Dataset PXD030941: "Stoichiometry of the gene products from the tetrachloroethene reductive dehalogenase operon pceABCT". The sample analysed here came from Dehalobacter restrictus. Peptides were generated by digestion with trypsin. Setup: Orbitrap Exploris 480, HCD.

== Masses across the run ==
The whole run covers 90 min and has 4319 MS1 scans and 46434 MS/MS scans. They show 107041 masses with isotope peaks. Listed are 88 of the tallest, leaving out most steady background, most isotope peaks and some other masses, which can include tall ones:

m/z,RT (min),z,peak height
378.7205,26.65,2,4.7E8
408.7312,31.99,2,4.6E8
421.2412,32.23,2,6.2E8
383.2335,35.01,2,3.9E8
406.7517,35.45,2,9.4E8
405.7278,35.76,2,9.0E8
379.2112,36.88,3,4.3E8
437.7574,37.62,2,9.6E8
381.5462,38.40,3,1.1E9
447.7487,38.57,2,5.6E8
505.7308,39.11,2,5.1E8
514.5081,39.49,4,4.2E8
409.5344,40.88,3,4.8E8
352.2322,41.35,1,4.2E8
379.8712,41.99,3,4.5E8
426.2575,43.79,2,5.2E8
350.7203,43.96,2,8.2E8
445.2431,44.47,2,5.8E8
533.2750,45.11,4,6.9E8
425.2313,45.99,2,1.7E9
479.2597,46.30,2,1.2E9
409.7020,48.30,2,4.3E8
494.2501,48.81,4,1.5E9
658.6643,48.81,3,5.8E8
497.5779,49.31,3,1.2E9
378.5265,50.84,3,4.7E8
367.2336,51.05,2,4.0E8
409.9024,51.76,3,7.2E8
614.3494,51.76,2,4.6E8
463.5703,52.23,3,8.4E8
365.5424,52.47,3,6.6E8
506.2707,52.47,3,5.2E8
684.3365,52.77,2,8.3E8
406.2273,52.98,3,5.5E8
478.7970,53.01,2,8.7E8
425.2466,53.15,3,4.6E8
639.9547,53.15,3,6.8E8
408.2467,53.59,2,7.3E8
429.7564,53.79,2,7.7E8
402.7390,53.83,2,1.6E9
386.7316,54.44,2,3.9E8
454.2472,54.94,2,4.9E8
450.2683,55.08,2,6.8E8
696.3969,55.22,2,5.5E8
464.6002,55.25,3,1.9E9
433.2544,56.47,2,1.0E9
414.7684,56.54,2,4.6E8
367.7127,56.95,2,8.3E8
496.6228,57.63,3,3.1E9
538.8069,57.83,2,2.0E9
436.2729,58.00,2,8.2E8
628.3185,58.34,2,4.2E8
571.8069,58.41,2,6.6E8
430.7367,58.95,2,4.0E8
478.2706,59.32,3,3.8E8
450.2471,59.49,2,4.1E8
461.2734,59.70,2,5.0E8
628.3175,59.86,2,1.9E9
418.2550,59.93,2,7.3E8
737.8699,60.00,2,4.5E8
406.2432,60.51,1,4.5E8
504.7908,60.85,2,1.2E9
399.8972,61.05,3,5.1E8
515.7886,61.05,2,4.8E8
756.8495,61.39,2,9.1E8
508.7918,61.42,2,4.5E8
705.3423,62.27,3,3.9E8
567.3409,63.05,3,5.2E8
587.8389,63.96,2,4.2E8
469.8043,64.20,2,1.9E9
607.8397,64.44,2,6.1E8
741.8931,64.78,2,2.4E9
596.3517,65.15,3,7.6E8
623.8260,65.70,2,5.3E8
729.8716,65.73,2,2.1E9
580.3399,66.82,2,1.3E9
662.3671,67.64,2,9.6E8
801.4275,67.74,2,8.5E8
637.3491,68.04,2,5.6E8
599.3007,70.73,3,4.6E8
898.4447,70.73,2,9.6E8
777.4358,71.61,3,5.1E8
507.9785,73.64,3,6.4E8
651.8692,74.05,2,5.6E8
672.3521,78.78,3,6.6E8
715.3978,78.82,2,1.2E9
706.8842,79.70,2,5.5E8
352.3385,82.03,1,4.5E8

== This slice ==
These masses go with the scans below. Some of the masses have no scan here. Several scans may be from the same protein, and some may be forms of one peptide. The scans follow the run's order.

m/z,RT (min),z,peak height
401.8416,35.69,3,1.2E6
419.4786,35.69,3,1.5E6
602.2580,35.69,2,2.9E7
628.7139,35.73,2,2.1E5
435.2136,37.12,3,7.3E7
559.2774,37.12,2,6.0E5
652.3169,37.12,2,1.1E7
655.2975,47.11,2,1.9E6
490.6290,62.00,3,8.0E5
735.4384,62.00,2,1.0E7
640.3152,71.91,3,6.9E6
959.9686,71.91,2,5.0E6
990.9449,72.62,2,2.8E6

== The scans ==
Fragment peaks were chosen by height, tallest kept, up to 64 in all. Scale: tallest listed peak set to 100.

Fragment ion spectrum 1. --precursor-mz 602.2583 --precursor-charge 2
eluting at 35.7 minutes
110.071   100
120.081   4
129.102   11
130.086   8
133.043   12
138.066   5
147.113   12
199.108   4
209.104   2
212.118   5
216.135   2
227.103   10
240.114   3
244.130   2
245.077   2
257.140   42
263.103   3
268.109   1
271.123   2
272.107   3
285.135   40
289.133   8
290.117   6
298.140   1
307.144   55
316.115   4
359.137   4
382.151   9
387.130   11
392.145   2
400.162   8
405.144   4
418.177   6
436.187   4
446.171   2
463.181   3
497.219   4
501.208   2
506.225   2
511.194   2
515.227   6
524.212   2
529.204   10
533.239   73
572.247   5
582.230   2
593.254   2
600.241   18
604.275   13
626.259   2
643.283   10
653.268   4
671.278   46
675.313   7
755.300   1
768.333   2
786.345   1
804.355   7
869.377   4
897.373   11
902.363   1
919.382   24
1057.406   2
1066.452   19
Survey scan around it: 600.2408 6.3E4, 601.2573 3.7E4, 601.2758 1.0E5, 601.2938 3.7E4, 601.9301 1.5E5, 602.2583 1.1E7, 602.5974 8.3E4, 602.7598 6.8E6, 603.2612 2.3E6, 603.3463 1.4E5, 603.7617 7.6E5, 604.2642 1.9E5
Call: HFDEAAPEC(cam)K
Match confidence: almost certain, 99%
Protein: AMP-binding protein (GQ588_09185, A0A857DHM1)
Peak labels: 110.07 Imm-H | 120.08 Imm-F | 129.10 y1-H2O | 130.09 y1-NH3 | 133.04 Imm-C(cam) | 147.11 y1 | 199.11 int(PE-CO) | 227.10 int(PE) | 245.08 int(DE) | 257.14 a2 | 263.10 int(FD) | 285.14 b2 | 289.13 y2-H2O | 290.12 y2-NH3 | 298.14 int(APE) | 307.14 y2 | 316.12 int(DEA) | 382.15 b3-H2O | 387.13 int(PEC(cam)) | 392.15 int(FDE) | 400.16 b3 | 418.18 y3-H2O | 436.19 y3 | 463.18 int(FDEA) | 501.21 a4 | 511.19 b4-H2O | 515.23 y4-H2O | 529.20 b4 | 533.24 y4 | 572.25 a5 | 582.23 b5-H2O | 593.25 p-H2O++ | 600.24 b5 | 604.28 y5 | 643.28 a6 | 653.27 b6-H2O | 671.28 b6 | 675.31 y6 | 768.33 b7 | 786.35 y7-H2O | 804.36 y7 | 869.38 a8 | 897.37 b8 | 902.36 y8-NH3 | 919.38 y8 | 1057.41 b9 | 1066.45 y9

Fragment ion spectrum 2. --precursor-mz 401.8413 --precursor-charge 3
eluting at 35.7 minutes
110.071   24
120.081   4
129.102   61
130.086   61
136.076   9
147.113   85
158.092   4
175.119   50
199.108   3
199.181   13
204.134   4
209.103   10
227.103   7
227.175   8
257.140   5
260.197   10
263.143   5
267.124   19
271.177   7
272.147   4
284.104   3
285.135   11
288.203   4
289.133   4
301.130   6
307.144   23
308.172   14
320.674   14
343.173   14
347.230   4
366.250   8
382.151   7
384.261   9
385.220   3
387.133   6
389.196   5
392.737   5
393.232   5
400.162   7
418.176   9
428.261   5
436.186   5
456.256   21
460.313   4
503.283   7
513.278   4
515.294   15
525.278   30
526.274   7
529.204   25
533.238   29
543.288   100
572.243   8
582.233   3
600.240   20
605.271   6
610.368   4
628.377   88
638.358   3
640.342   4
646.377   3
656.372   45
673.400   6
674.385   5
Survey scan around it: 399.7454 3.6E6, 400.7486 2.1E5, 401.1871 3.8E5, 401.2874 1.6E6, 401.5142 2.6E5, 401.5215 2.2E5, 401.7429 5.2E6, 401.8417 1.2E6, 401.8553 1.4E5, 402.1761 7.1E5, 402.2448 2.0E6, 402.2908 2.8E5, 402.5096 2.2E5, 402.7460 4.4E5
Same neutral mass as scan 1, in a different charge state and at about the same time. Recurring here: that scan's b2, b3, b4, b5, y1, y2, y3 and y4.
Call: HFDEAAPEC(cam)K
Match confidence: almost certain, 99%
Protein: AMP-binding protein (GQ588_09185, A0A857DHM1)
Peak labels: 110.07 Imm-H | 120.08 Imm-F | 129.10 y1-H2O | 130.09 y1-NH3 | 147.11 y1 | 257.14 a2 | 267.12 y4++ | 285.14 b2 | 289.13 y2-H2O | 307.14 y2 | 382.15 b3-H2O | 387.13 int(PEC(cam)) | 400.16 b3 | 418.18 y3-H2O | 436.19 y3 | 529.20 b4 | 533.24 y4 | 572.24 a5 | 582.23 b5-H2O | 600.24 b5

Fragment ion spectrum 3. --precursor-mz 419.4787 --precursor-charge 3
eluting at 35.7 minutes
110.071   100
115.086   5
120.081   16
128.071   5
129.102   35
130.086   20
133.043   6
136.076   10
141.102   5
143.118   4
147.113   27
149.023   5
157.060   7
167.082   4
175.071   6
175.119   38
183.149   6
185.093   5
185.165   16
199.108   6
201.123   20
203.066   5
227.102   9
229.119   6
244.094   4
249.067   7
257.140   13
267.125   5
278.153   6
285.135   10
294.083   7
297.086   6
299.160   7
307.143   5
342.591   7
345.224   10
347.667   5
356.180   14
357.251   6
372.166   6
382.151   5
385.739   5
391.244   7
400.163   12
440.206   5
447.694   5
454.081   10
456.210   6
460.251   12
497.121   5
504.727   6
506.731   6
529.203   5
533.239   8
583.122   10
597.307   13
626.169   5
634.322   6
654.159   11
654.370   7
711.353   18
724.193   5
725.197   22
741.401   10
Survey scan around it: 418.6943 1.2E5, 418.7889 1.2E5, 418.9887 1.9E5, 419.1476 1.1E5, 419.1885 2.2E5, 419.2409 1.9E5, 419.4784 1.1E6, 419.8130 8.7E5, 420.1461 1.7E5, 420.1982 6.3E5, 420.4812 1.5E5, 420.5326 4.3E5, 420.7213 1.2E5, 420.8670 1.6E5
Compared with scan 2, the neutral mass is about 52.91 Da heavier. The peaks in common include that scan's b2, b3, y1, y2, y4 and y4++.
Call: HFDEAAPEC(cam)K plus an iron(III) ion in place of three protons (+52.911 Da), site not determined
Match confidence: highly likely, 90%
Protein: AMP-binding protein (GQ588_09185, A0A857DHM1)
Peak labels: 110.07 Imm-H | 120.08 Imm-F | 129.10 y1-H2O | 130.09 y1-NH3 | 133.04 Imm-C(cam) | 147.11 y1 | 257.14 a2 | 267.13 y4++ | 285.14 b2 | 307.14 y2 | 372.17 a3 | 382.15 b3-H2O | 400.16 b3 | 533.24 y4 | 724.19 b6

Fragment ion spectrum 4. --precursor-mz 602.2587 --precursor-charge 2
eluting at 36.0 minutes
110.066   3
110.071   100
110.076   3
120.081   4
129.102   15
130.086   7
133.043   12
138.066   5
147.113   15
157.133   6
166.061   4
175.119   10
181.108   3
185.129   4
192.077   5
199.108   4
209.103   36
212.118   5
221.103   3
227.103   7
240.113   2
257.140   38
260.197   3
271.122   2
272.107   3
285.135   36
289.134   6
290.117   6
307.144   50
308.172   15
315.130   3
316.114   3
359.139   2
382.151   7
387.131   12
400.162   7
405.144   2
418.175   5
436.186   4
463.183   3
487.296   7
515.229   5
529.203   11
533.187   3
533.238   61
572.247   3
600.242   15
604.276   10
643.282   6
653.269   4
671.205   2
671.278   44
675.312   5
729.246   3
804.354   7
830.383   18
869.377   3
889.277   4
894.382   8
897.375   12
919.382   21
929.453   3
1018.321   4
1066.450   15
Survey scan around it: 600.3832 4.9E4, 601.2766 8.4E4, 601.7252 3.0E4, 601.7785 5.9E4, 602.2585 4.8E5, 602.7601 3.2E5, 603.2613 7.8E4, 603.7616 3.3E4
Same neutral mass as scan 2, at another charge and at about the same time. The peaks in common include that scan's b2, b3, b4, b5, y1, y2, y3 and y4.
Call: HFDEAAPEC(cam)K
Match confidence: almost certain, 99%
Protein: AMP-binding protein (GQ588_09185, A0A857DHM1)
Peak labels: 110.07 Imm-H | 120.08 Imm-F | 129.10 y1-H2O | 130.09 y1-NH3 | 133.04 Imm-C(cam) | 147.11 y1 | 199.11 int(PE-CO) | 227.10 int(PE) | 257.14 a2 | 285.14 b2 | 289.13 y2-H2O | 290.12 y2-NH3 | 307.14 y2 | 316.11 int(DEA) | 382.15 b3-H2O | 387.13 int(PEC(cam)) | 400.16 b3 | 418.18 y3-H2O | 436.19 y3 | 463.18 int(FDEA) | 515.23 y4-H2O | 529.20 b4 | 533.24 y4 | 572.25 a5 | 600.24 b5 | 604.28 y5 | 643.28 a6 | 653.27 b6-H2O | 671.28 b6 | 675.31 y6 | 804.35 y7 | 869.38 a8 | 897.38 b8 | 919.38 y8 | 1066.45 y9

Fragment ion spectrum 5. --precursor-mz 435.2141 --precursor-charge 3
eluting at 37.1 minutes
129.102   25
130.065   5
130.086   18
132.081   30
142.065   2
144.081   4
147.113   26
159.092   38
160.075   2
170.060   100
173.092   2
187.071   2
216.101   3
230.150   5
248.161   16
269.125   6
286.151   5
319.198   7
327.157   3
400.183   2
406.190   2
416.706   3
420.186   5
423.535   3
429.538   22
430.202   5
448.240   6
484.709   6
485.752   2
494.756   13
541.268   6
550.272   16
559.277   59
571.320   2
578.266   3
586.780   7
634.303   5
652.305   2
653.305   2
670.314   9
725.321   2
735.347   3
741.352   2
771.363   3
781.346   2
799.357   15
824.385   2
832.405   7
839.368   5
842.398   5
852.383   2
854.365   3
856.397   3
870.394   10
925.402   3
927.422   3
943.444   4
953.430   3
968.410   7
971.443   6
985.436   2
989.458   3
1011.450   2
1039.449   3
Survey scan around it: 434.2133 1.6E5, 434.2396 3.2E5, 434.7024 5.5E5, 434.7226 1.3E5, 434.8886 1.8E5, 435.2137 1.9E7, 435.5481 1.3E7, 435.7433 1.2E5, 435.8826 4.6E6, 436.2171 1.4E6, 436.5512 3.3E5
Call: WERPTGEEATK
Match confidence: almost certain, 99%
Protein: AMP-binding protein (GQ588_09185, A0A857DHM1)
Peak labels: 129.10 y1-H2O | 130.09 y1-NH3 | 147.11 y1 | 159.09 Imm-W | 173.09 int(AT) | 187.07 int(GE) | 230.15 y2-H2O | 248.16 y2 | 286.15 int(ER) | 319.20 y3 | 327.16 b5-NH3++ | 416.71 y8++ | 420.19 b7-NH3++ | 429.54 p-NH3+++ | 448.24 y4 | 484.71 b8-NH3++ | 485.75 y9-H2O++ | 494.76 y9++ | 550.27 y10-H2O++ | 559.28 y10++ | 634.30 y6 | 653.31 b5-NH3 | 735.35 y7 | 832.41 y8 | 839.37 b7-NH3 | 856.40 b7 | 968.41 b8-NH3 | 985.44 b8 | 1039.45 b9-NH3

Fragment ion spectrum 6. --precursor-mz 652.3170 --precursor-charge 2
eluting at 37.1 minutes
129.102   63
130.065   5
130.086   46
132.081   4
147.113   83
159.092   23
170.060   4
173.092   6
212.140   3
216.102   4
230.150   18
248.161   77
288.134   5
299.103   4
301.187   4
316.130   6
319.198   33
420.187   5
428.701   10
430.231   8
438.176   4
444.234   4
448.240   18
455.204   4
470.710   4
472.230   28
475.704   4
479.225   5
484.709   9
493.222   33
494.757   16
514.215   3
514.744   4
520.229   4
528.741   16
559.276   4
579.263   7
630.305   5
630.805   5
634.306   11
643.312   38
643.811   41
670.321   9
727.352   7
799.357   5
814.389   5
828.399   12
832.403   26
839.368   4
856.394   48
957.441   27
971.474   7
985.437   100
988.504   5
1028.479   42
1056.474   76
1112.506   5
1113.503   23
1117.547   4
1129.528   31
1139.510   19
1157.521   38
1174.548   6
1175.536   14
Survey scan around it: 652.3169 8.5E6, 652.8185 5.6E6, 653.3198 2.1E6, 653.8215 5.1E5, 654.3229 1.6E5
Same neutral mass as scan 5, in a different charge state and at about the same time. The peaks in common include scan 5's y1, y2, y3, y4, y6, y8, y9++ and y10++.
Call: WERPTGEEATK
Match confidence: almost certain, 99%
Protein: AMP-binding protein (GQ588_09185, A0A857DHM1)
Peak labels: 129.10 y1-H2O | 130.09 y1-NH3 | 147.11 y1 | 159.09 Imm-W | 173.09 int(AT) | 230.15 y2-H2O | 248.16 y2 | 288.13 a2 | 301.19 y3-H2O | 316.13 b2 | 319.20 y3 | 420.19 b7-NH3++ | 428.70 b7++ | 430.23 y4-H2O | 444.23 a3 | 448.24 y4 | 455.20 b3-NH3 | 472.23 b3 | 484.71 b8-NH3++ | 493.22 b8++ | 494.76 y9++ | 514.22 int(PTGEE) | 520.23 b9-NH3++ | 528.74 b9++ | 559.28 y10++ | 579.26 b10++ | 634.31 y6 | 643.31 p-H2O++ | 643.81 p-H2O++ M+1 | 727.35 b6 | 814.39 y8-H2O | 828.40 a7 | 832.40 y8 | 839.37 b7-NH3 | 856.39 b7 | 957.44 a8 | 971.47 y9-NH3 | 985.44 b8 | 988.50 y9 | 1028.48 a9 | 1056.47 b9 | 1117.55 y10 | 1129.53 a10 | 1139.51 b10-H2O | 1157.52 b10

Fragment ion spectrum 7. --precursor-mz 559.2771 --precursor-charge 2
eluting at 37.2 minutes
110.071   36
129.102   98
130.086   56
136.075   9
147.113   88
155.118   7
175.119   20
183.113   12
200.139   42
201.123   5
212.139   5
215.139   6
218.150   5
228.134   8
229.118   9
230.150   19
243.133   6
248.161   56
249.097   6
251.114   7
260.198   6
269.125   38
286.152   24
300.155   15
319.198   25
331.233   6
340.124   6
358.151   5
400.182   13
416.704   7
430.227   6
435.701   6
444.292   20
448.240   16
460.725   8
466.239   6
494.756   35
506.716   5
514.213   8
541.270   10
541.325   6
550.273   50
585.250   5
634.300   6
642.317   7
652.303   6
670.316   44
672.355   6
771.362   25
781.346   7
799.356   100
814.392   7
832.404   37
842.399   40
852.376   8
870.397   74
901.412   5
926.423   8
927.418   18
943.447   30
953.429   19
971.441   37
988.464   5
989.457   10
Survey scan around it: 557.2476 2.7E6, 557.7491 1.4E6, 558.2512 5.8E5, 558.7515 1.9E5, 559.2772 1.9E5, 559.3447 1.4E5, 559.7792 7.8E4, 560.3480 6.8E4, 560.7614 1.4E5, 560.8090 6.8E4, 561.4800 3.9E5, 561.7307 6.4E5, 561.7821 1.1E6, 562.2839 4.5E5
Relative to scan 6, the neutral mass is about 186.08 Da lighter. The two peak together, so the shorter may have broken off the longer in the ion source. The peaks in common include scan 6's y1, y2, y3, y4, y6, y8 and y9++. Shifted by that mass, divided by the ion's charge: that scan's b3 to 286.15 (b2 here), b6 to 541.27 (b5 here), b7 to 670.32 (b6 here), b8 to 799.36 (b7 here), b8++ to 400.18 (b7++ here).
Call: ERPTGEEATK
Match confidence: almost certain, 99%
Protein: AMP-binding protein (GQ588_09185, A0A857DHM1)
Peak labels: 129.10 y1-H2O | 130.09 y1-NH3 | 147.11 y1 | 230.15 y2-H2O | 248.16 y2 | 269.13 b2-NH3 | 286.15 b2 | 319.20 y3 | 400.18 b7++ | 416.70 y8++ | 430.23 y4-H2O | 435.70 b8++ | 448.24 y4 | 466.24 b4-H2O | 494.76 y9++ | 514.21 int(PTGEE) | 541.27 b5 | 550.27 p-H2O++ | 585.25 int(PTGEEA) | 634.30 y6 | 642.32 a6 | 652.30 b6-H2O | 670.32 b6 | 771.36 a7 | 781.35 b7-H2O | 799.36 b7 | 814.39 y8-H2O | 832.40 y8 | 842.40 a8 | 852.38 b8-H2O | 870.40 b8 | 943.45 a9 | 953.43 b9-H2O | 971.44 b9

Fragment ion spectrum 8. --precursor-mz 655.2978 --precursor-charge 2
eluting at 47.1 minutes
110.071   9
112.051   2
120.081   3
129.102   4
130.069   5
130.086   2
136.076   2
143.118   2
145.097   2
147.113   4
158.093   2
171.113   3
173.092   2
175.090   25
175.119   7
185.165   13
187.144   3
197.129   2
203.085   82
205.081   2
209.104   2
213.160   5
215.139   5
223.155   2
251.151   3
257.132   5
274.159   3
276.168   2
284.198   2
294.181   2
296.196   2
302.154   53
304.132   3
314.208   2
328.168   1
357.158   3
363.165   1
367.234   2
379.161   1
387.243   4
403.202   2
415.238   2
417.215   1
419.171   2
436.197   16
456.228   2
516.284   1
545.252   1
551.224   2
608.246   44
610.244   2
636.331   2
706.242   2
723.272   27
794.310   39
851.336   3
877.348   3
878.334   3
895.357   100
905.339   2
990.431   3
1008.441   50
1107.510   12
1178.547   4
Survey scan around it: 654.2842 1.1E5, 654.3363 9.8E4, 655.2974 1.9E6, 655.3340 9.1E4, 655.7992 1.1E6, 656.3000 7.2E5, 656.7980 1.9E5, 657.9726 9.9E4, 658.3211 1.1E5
Call: MAVITADGDC(cam)TR
Match confidence: almost certain, 99%
Protein: AMP-binding protein (GQ588_09185, A0A857DHM1)
Peak labels: 143.12 int(AV-CO) | 145.10 int(TA-CO) | 158.09 y1-NH3 | 171.11 int(AV) | 173.09 int(TA) | 175.09 a2 | 175.12 y1 | 185.17 int(VI-CO) | 187.14 int(IT-CO) | 197.13 int(IT-H2O) | 203.09 b2 | 213.16 int(VI) | 215.14 int(IT) | 274.16 a3 | 276.17 y2 | 284.20 int(AVI) | 296.20 int(VIT-H2O) | 302.15 b3 | 314.21 int(VIT) | 387.24 a4 | 415.24 b4 | 419.17 y3-NH3 | 436.20 y3 | 516.28 b5 | 545.25 y10-H2O++ | 551.22 y4 | 608.25 y5 | 706.24 y6-NH3 | 723.27 y6 | 794.31 y7 | 877.35 y8-H2O | 878.33 y8-NH3 | 895.36 y8 | 990.43 y9-H2O | 1008.44 y9 | 1107.51 y10 | 1178.55 y11

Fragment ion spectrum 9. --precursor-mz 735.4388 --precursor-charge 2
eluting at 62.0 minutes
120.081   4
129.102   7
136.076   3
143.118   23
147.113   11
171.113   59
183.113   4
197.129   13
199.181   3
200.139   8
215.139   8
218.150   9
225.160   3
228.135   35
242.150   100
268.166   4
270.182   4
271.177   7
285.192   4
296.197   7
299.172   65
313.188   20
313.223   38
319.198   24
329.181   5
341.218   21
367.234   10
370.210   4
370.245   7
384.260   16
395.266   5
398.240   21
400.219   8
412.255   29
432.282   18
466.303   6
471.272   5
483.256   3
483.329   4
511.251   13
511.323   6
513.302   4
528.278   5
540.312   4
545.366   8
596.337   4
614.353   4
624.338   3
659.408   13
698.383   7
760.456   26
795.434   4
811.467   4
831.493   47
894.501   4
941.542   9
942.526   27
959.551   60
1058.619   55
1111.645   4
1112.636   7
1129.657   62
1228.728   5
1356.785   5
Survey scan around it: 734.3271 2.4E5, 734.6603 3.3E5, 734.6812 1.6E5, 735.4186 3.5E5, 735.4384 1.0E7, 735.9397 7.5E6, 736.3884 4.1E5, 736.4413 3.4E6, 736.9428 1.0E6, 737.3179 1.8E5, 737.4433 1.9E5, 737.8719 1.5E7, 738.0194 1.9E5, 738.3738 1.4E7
Call: IGAVAVQATNLLTAK
Match confidence: almost certain, 99%
Protein: AMP-binding protein (GQ588_09185, A0A857DHM1)
Peak labels: 129.10 y1-H2O | 143.12 a2 | 147.11 y1 | 171.11 b2 | 197.13 int(LT-H2O) | 200.14 y2-H2O | 215.14 int(LT) | 218.15 y2 | 228.14 int(VQ) | 242.15 b3 | 270.18 int(VAV) | 299.17 int(AVQ) | 313.22 a4 | 319.20 y3 | 329.18 int(TNL) | 341.22 b4 | 370.21 int(AVQA) | 384.26 a5 | 398.24 int(VAVQ) | 400.22 int(VQAT) | 412.26 b5 | 432.28 y4 | 471.27 y9-H2O++ | 483.33 a6 | 511.32 b6 | 545.37 y5 | 659.41 y6 | 760.46 y7 | 811.47 b9 | 831.49 y8 | 941.54 y9-H2O | 942.53 y9-NH3 | 959.55 y9 | 1058.62 y10 | 1111.65 y11-H2O | 1112.64 y11-NH3 | 1129.66 y11 | 1228.73 y12 | 1356.79 y14

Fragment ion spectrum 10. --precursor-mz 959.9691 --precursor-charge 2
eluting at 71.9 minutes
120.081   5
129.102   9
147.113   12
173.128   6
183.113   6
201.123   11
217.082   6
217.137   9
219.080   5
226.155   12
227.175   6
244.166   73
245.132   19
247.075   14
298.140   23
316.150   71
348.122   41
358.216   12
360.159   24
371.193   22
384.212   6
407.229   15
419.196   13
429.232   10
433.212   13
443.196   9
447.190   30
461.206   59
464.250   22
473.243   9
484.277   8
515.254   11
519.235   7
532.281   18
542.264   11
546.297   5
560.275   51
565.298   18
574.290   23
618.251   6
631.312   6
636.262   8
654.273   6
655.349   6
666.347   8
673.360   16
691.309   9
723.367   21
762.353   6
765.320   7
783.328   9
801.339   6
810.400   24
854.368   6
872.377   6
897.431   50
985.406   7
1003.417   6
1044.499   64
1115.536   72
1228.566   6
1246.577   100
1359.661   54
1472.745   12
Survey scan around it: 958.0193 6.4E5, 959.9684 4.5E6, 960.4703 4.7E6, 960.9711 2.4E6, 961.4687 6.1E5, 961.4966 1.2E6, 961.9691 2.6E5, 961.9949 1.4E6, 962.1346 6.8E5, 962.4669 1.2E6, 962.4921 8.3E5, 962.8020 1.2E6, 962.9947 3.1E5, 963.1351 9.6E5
Call: VTDMLIMAFSSGTTGYPK
Match confidence: almost certain, 99%
Protein: AMP-binding protein (GQ588_09185, A0A857DHM1)
Peak labels: 120.08 Imm-F | 129.10 y1-H2O | 147.11 y1 | 173.13 a2 | 183.11 b2-H2O | 201.12 b2 | 217.08 int(TD) | 217.14 int(ML-CO) | 219.08 int(DM-CO) | 226.16 y2-H2O | 227.18 int(LI) | 244.17 y2 | 245.13 int(ML) | 247.08 int(DM) | 298.14 b3-H2O | 316.15 b3 | 348.12 int(TDM) | 358.22 int(MLI) | 360.16 int(DML) | 407.23 y3 | 419.20 a4 | 447.19 b4 | 461.21 int(TDML) | 464.25 y4 | 473.24 int(DMLI) | 532.28 a5 | 542.26 b5-H2O | 560.28 b5 | 565.30 y5 | 655.35 b6-H2O | 666.35 y6 | 673.36 b6 | 723.37 y7 | 810.40 y8 | 897.43 y9 | 1044.50 y10 | 1115.54 y11 | 1228.57 y12-H2O | 1246.58 y12 | 1359.66 y13 | 1472.75 y14

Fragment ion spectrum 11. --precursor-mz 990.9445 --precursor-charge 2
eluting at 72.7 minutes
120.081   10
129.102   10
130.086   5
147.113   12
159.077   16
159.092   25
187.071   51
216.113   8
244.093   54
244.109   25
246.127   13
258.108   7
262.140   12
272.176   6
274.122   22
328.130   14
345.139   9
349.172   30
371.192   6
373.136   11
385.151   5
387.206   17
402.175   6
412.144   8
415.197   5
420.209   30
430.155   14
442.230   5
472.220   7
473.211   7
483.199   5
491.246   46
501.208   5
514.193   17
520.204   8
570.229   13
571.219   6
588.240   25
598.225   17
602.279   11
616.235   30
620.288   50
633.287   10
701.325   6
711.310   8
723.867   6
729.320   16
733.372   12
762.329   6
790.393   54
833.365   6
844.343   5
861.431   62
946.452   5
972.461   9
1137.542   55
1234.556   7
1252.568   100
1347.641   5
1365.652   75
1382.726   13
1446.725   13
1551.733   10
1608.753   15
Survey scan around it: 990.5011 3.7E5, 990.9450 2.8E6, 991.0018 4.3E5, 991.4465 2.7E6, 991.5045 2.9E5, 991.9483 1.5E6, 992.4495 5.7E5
Call: DAGEGWLDFEAGIEAASDK
Match confidence: almost certain, 99%
Protein: AMP-binding protein (GQ588_09185, A0A857DHM1)
Peak labels: 120.08 Imm-F | 129.10 y1-H2O | 130.09 y1-NH3 | 147.11 y1 | 159.08 a2 | 159.09 Imm-W | 187.07 b2 | 216.11 int(GW-CO) | 244.09 b3 | 244.11 int(GW) | 258.11 int(AGE) | 262.14 y2 | 345.14 a4 | 349.17 y3 | 371.19 int(EAGI) | 373.14 b4 | 412.14 b5-H2O | 415.20 int(WLD) | 420.21 y4 | 430.16 b5 | 472.22 int(GWLD) | 491.25 y5 | 588.24 a6 | 598.23 b6-H2O | 602.28 y6-H2O | 616.24 b6 | 620.29 y6 | 701.33 a7 | 711.31 b7-H2O | 729.32 b7 | 733.37 y7 | 790.39 y8 | 844.34 b8 | 861.43 y9 | 972.46 y10-H2O | 1137.54 y11 | 1234.56 y12-H2O | 1252.57 y12 | 1347.64 y13-H2O | 1365.65 y13 | 1551.73 y14 | 1608.75 y15

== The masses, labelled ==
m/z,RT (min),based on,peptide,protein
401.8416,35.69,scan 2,HFDEAAPEC(cam)K,AMP-binding protein (A0A857DHM1)
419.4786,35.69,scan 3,"HFDEAAPEC(cam)K, carrying an iron(III) ion in place of three protons (+52.911 Da) at an undetermined site",AMP-binding protein (A0A857DHM1)
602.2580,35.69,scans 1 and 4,HFDEAAPEC(cam)K,AMP-binding protein (A0A857DHM1)
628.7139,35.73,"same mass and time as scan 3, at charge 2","HFDEAAPEC(cam)K, carrying an iron(III) ion in place of three protons (+52.911 Da) at an undetermined site",AMP-binding protein (A0A857DHM1)
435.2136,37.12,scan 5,WERPTGEEATK,AMP-binding protein (A0A857DHM1)
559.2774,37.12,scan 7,ERPTGEEATK,AMP-binding protein (A0A857DHM1)
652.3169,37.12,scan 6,WERPTGEEATK,AMP-binding protein (A0A857DHM1)
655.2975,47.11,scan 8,MAVITADGDC(cam)TR,AMP-binding protein (A0A857DHM1)
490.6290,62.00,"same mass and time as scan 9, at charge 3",IGAVAVQATNLLTAK,AMP-binding protein (A0A857DHM1)
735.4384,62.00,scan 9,IGAVAVQATNLLTAK,AMP-binding protein (A0A857DHM1)
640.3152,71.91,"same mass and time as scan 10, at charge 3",VTDMLIMAFSSGTTGYPK,AMP-binding protein (A0A857DHM1)
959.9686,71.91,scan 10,VTDMLIMAFSSGTTGYPK,AMP-binding protein (A0A857DHM1)
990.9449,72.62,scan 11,DAGEGWLDFEAGIEAASDK,AMP-binding protein (A0A857DHM1)

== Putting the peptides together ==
- Scans 1, 2, 3, 4, 5, 6, 7, 8, 9, 10 and 11: 7 peptides of AMP-binding protein (GQ588_09185, A0A857DHM1). These scans cover residues 112-126, 139-160 and 172-219 of its 562 residues.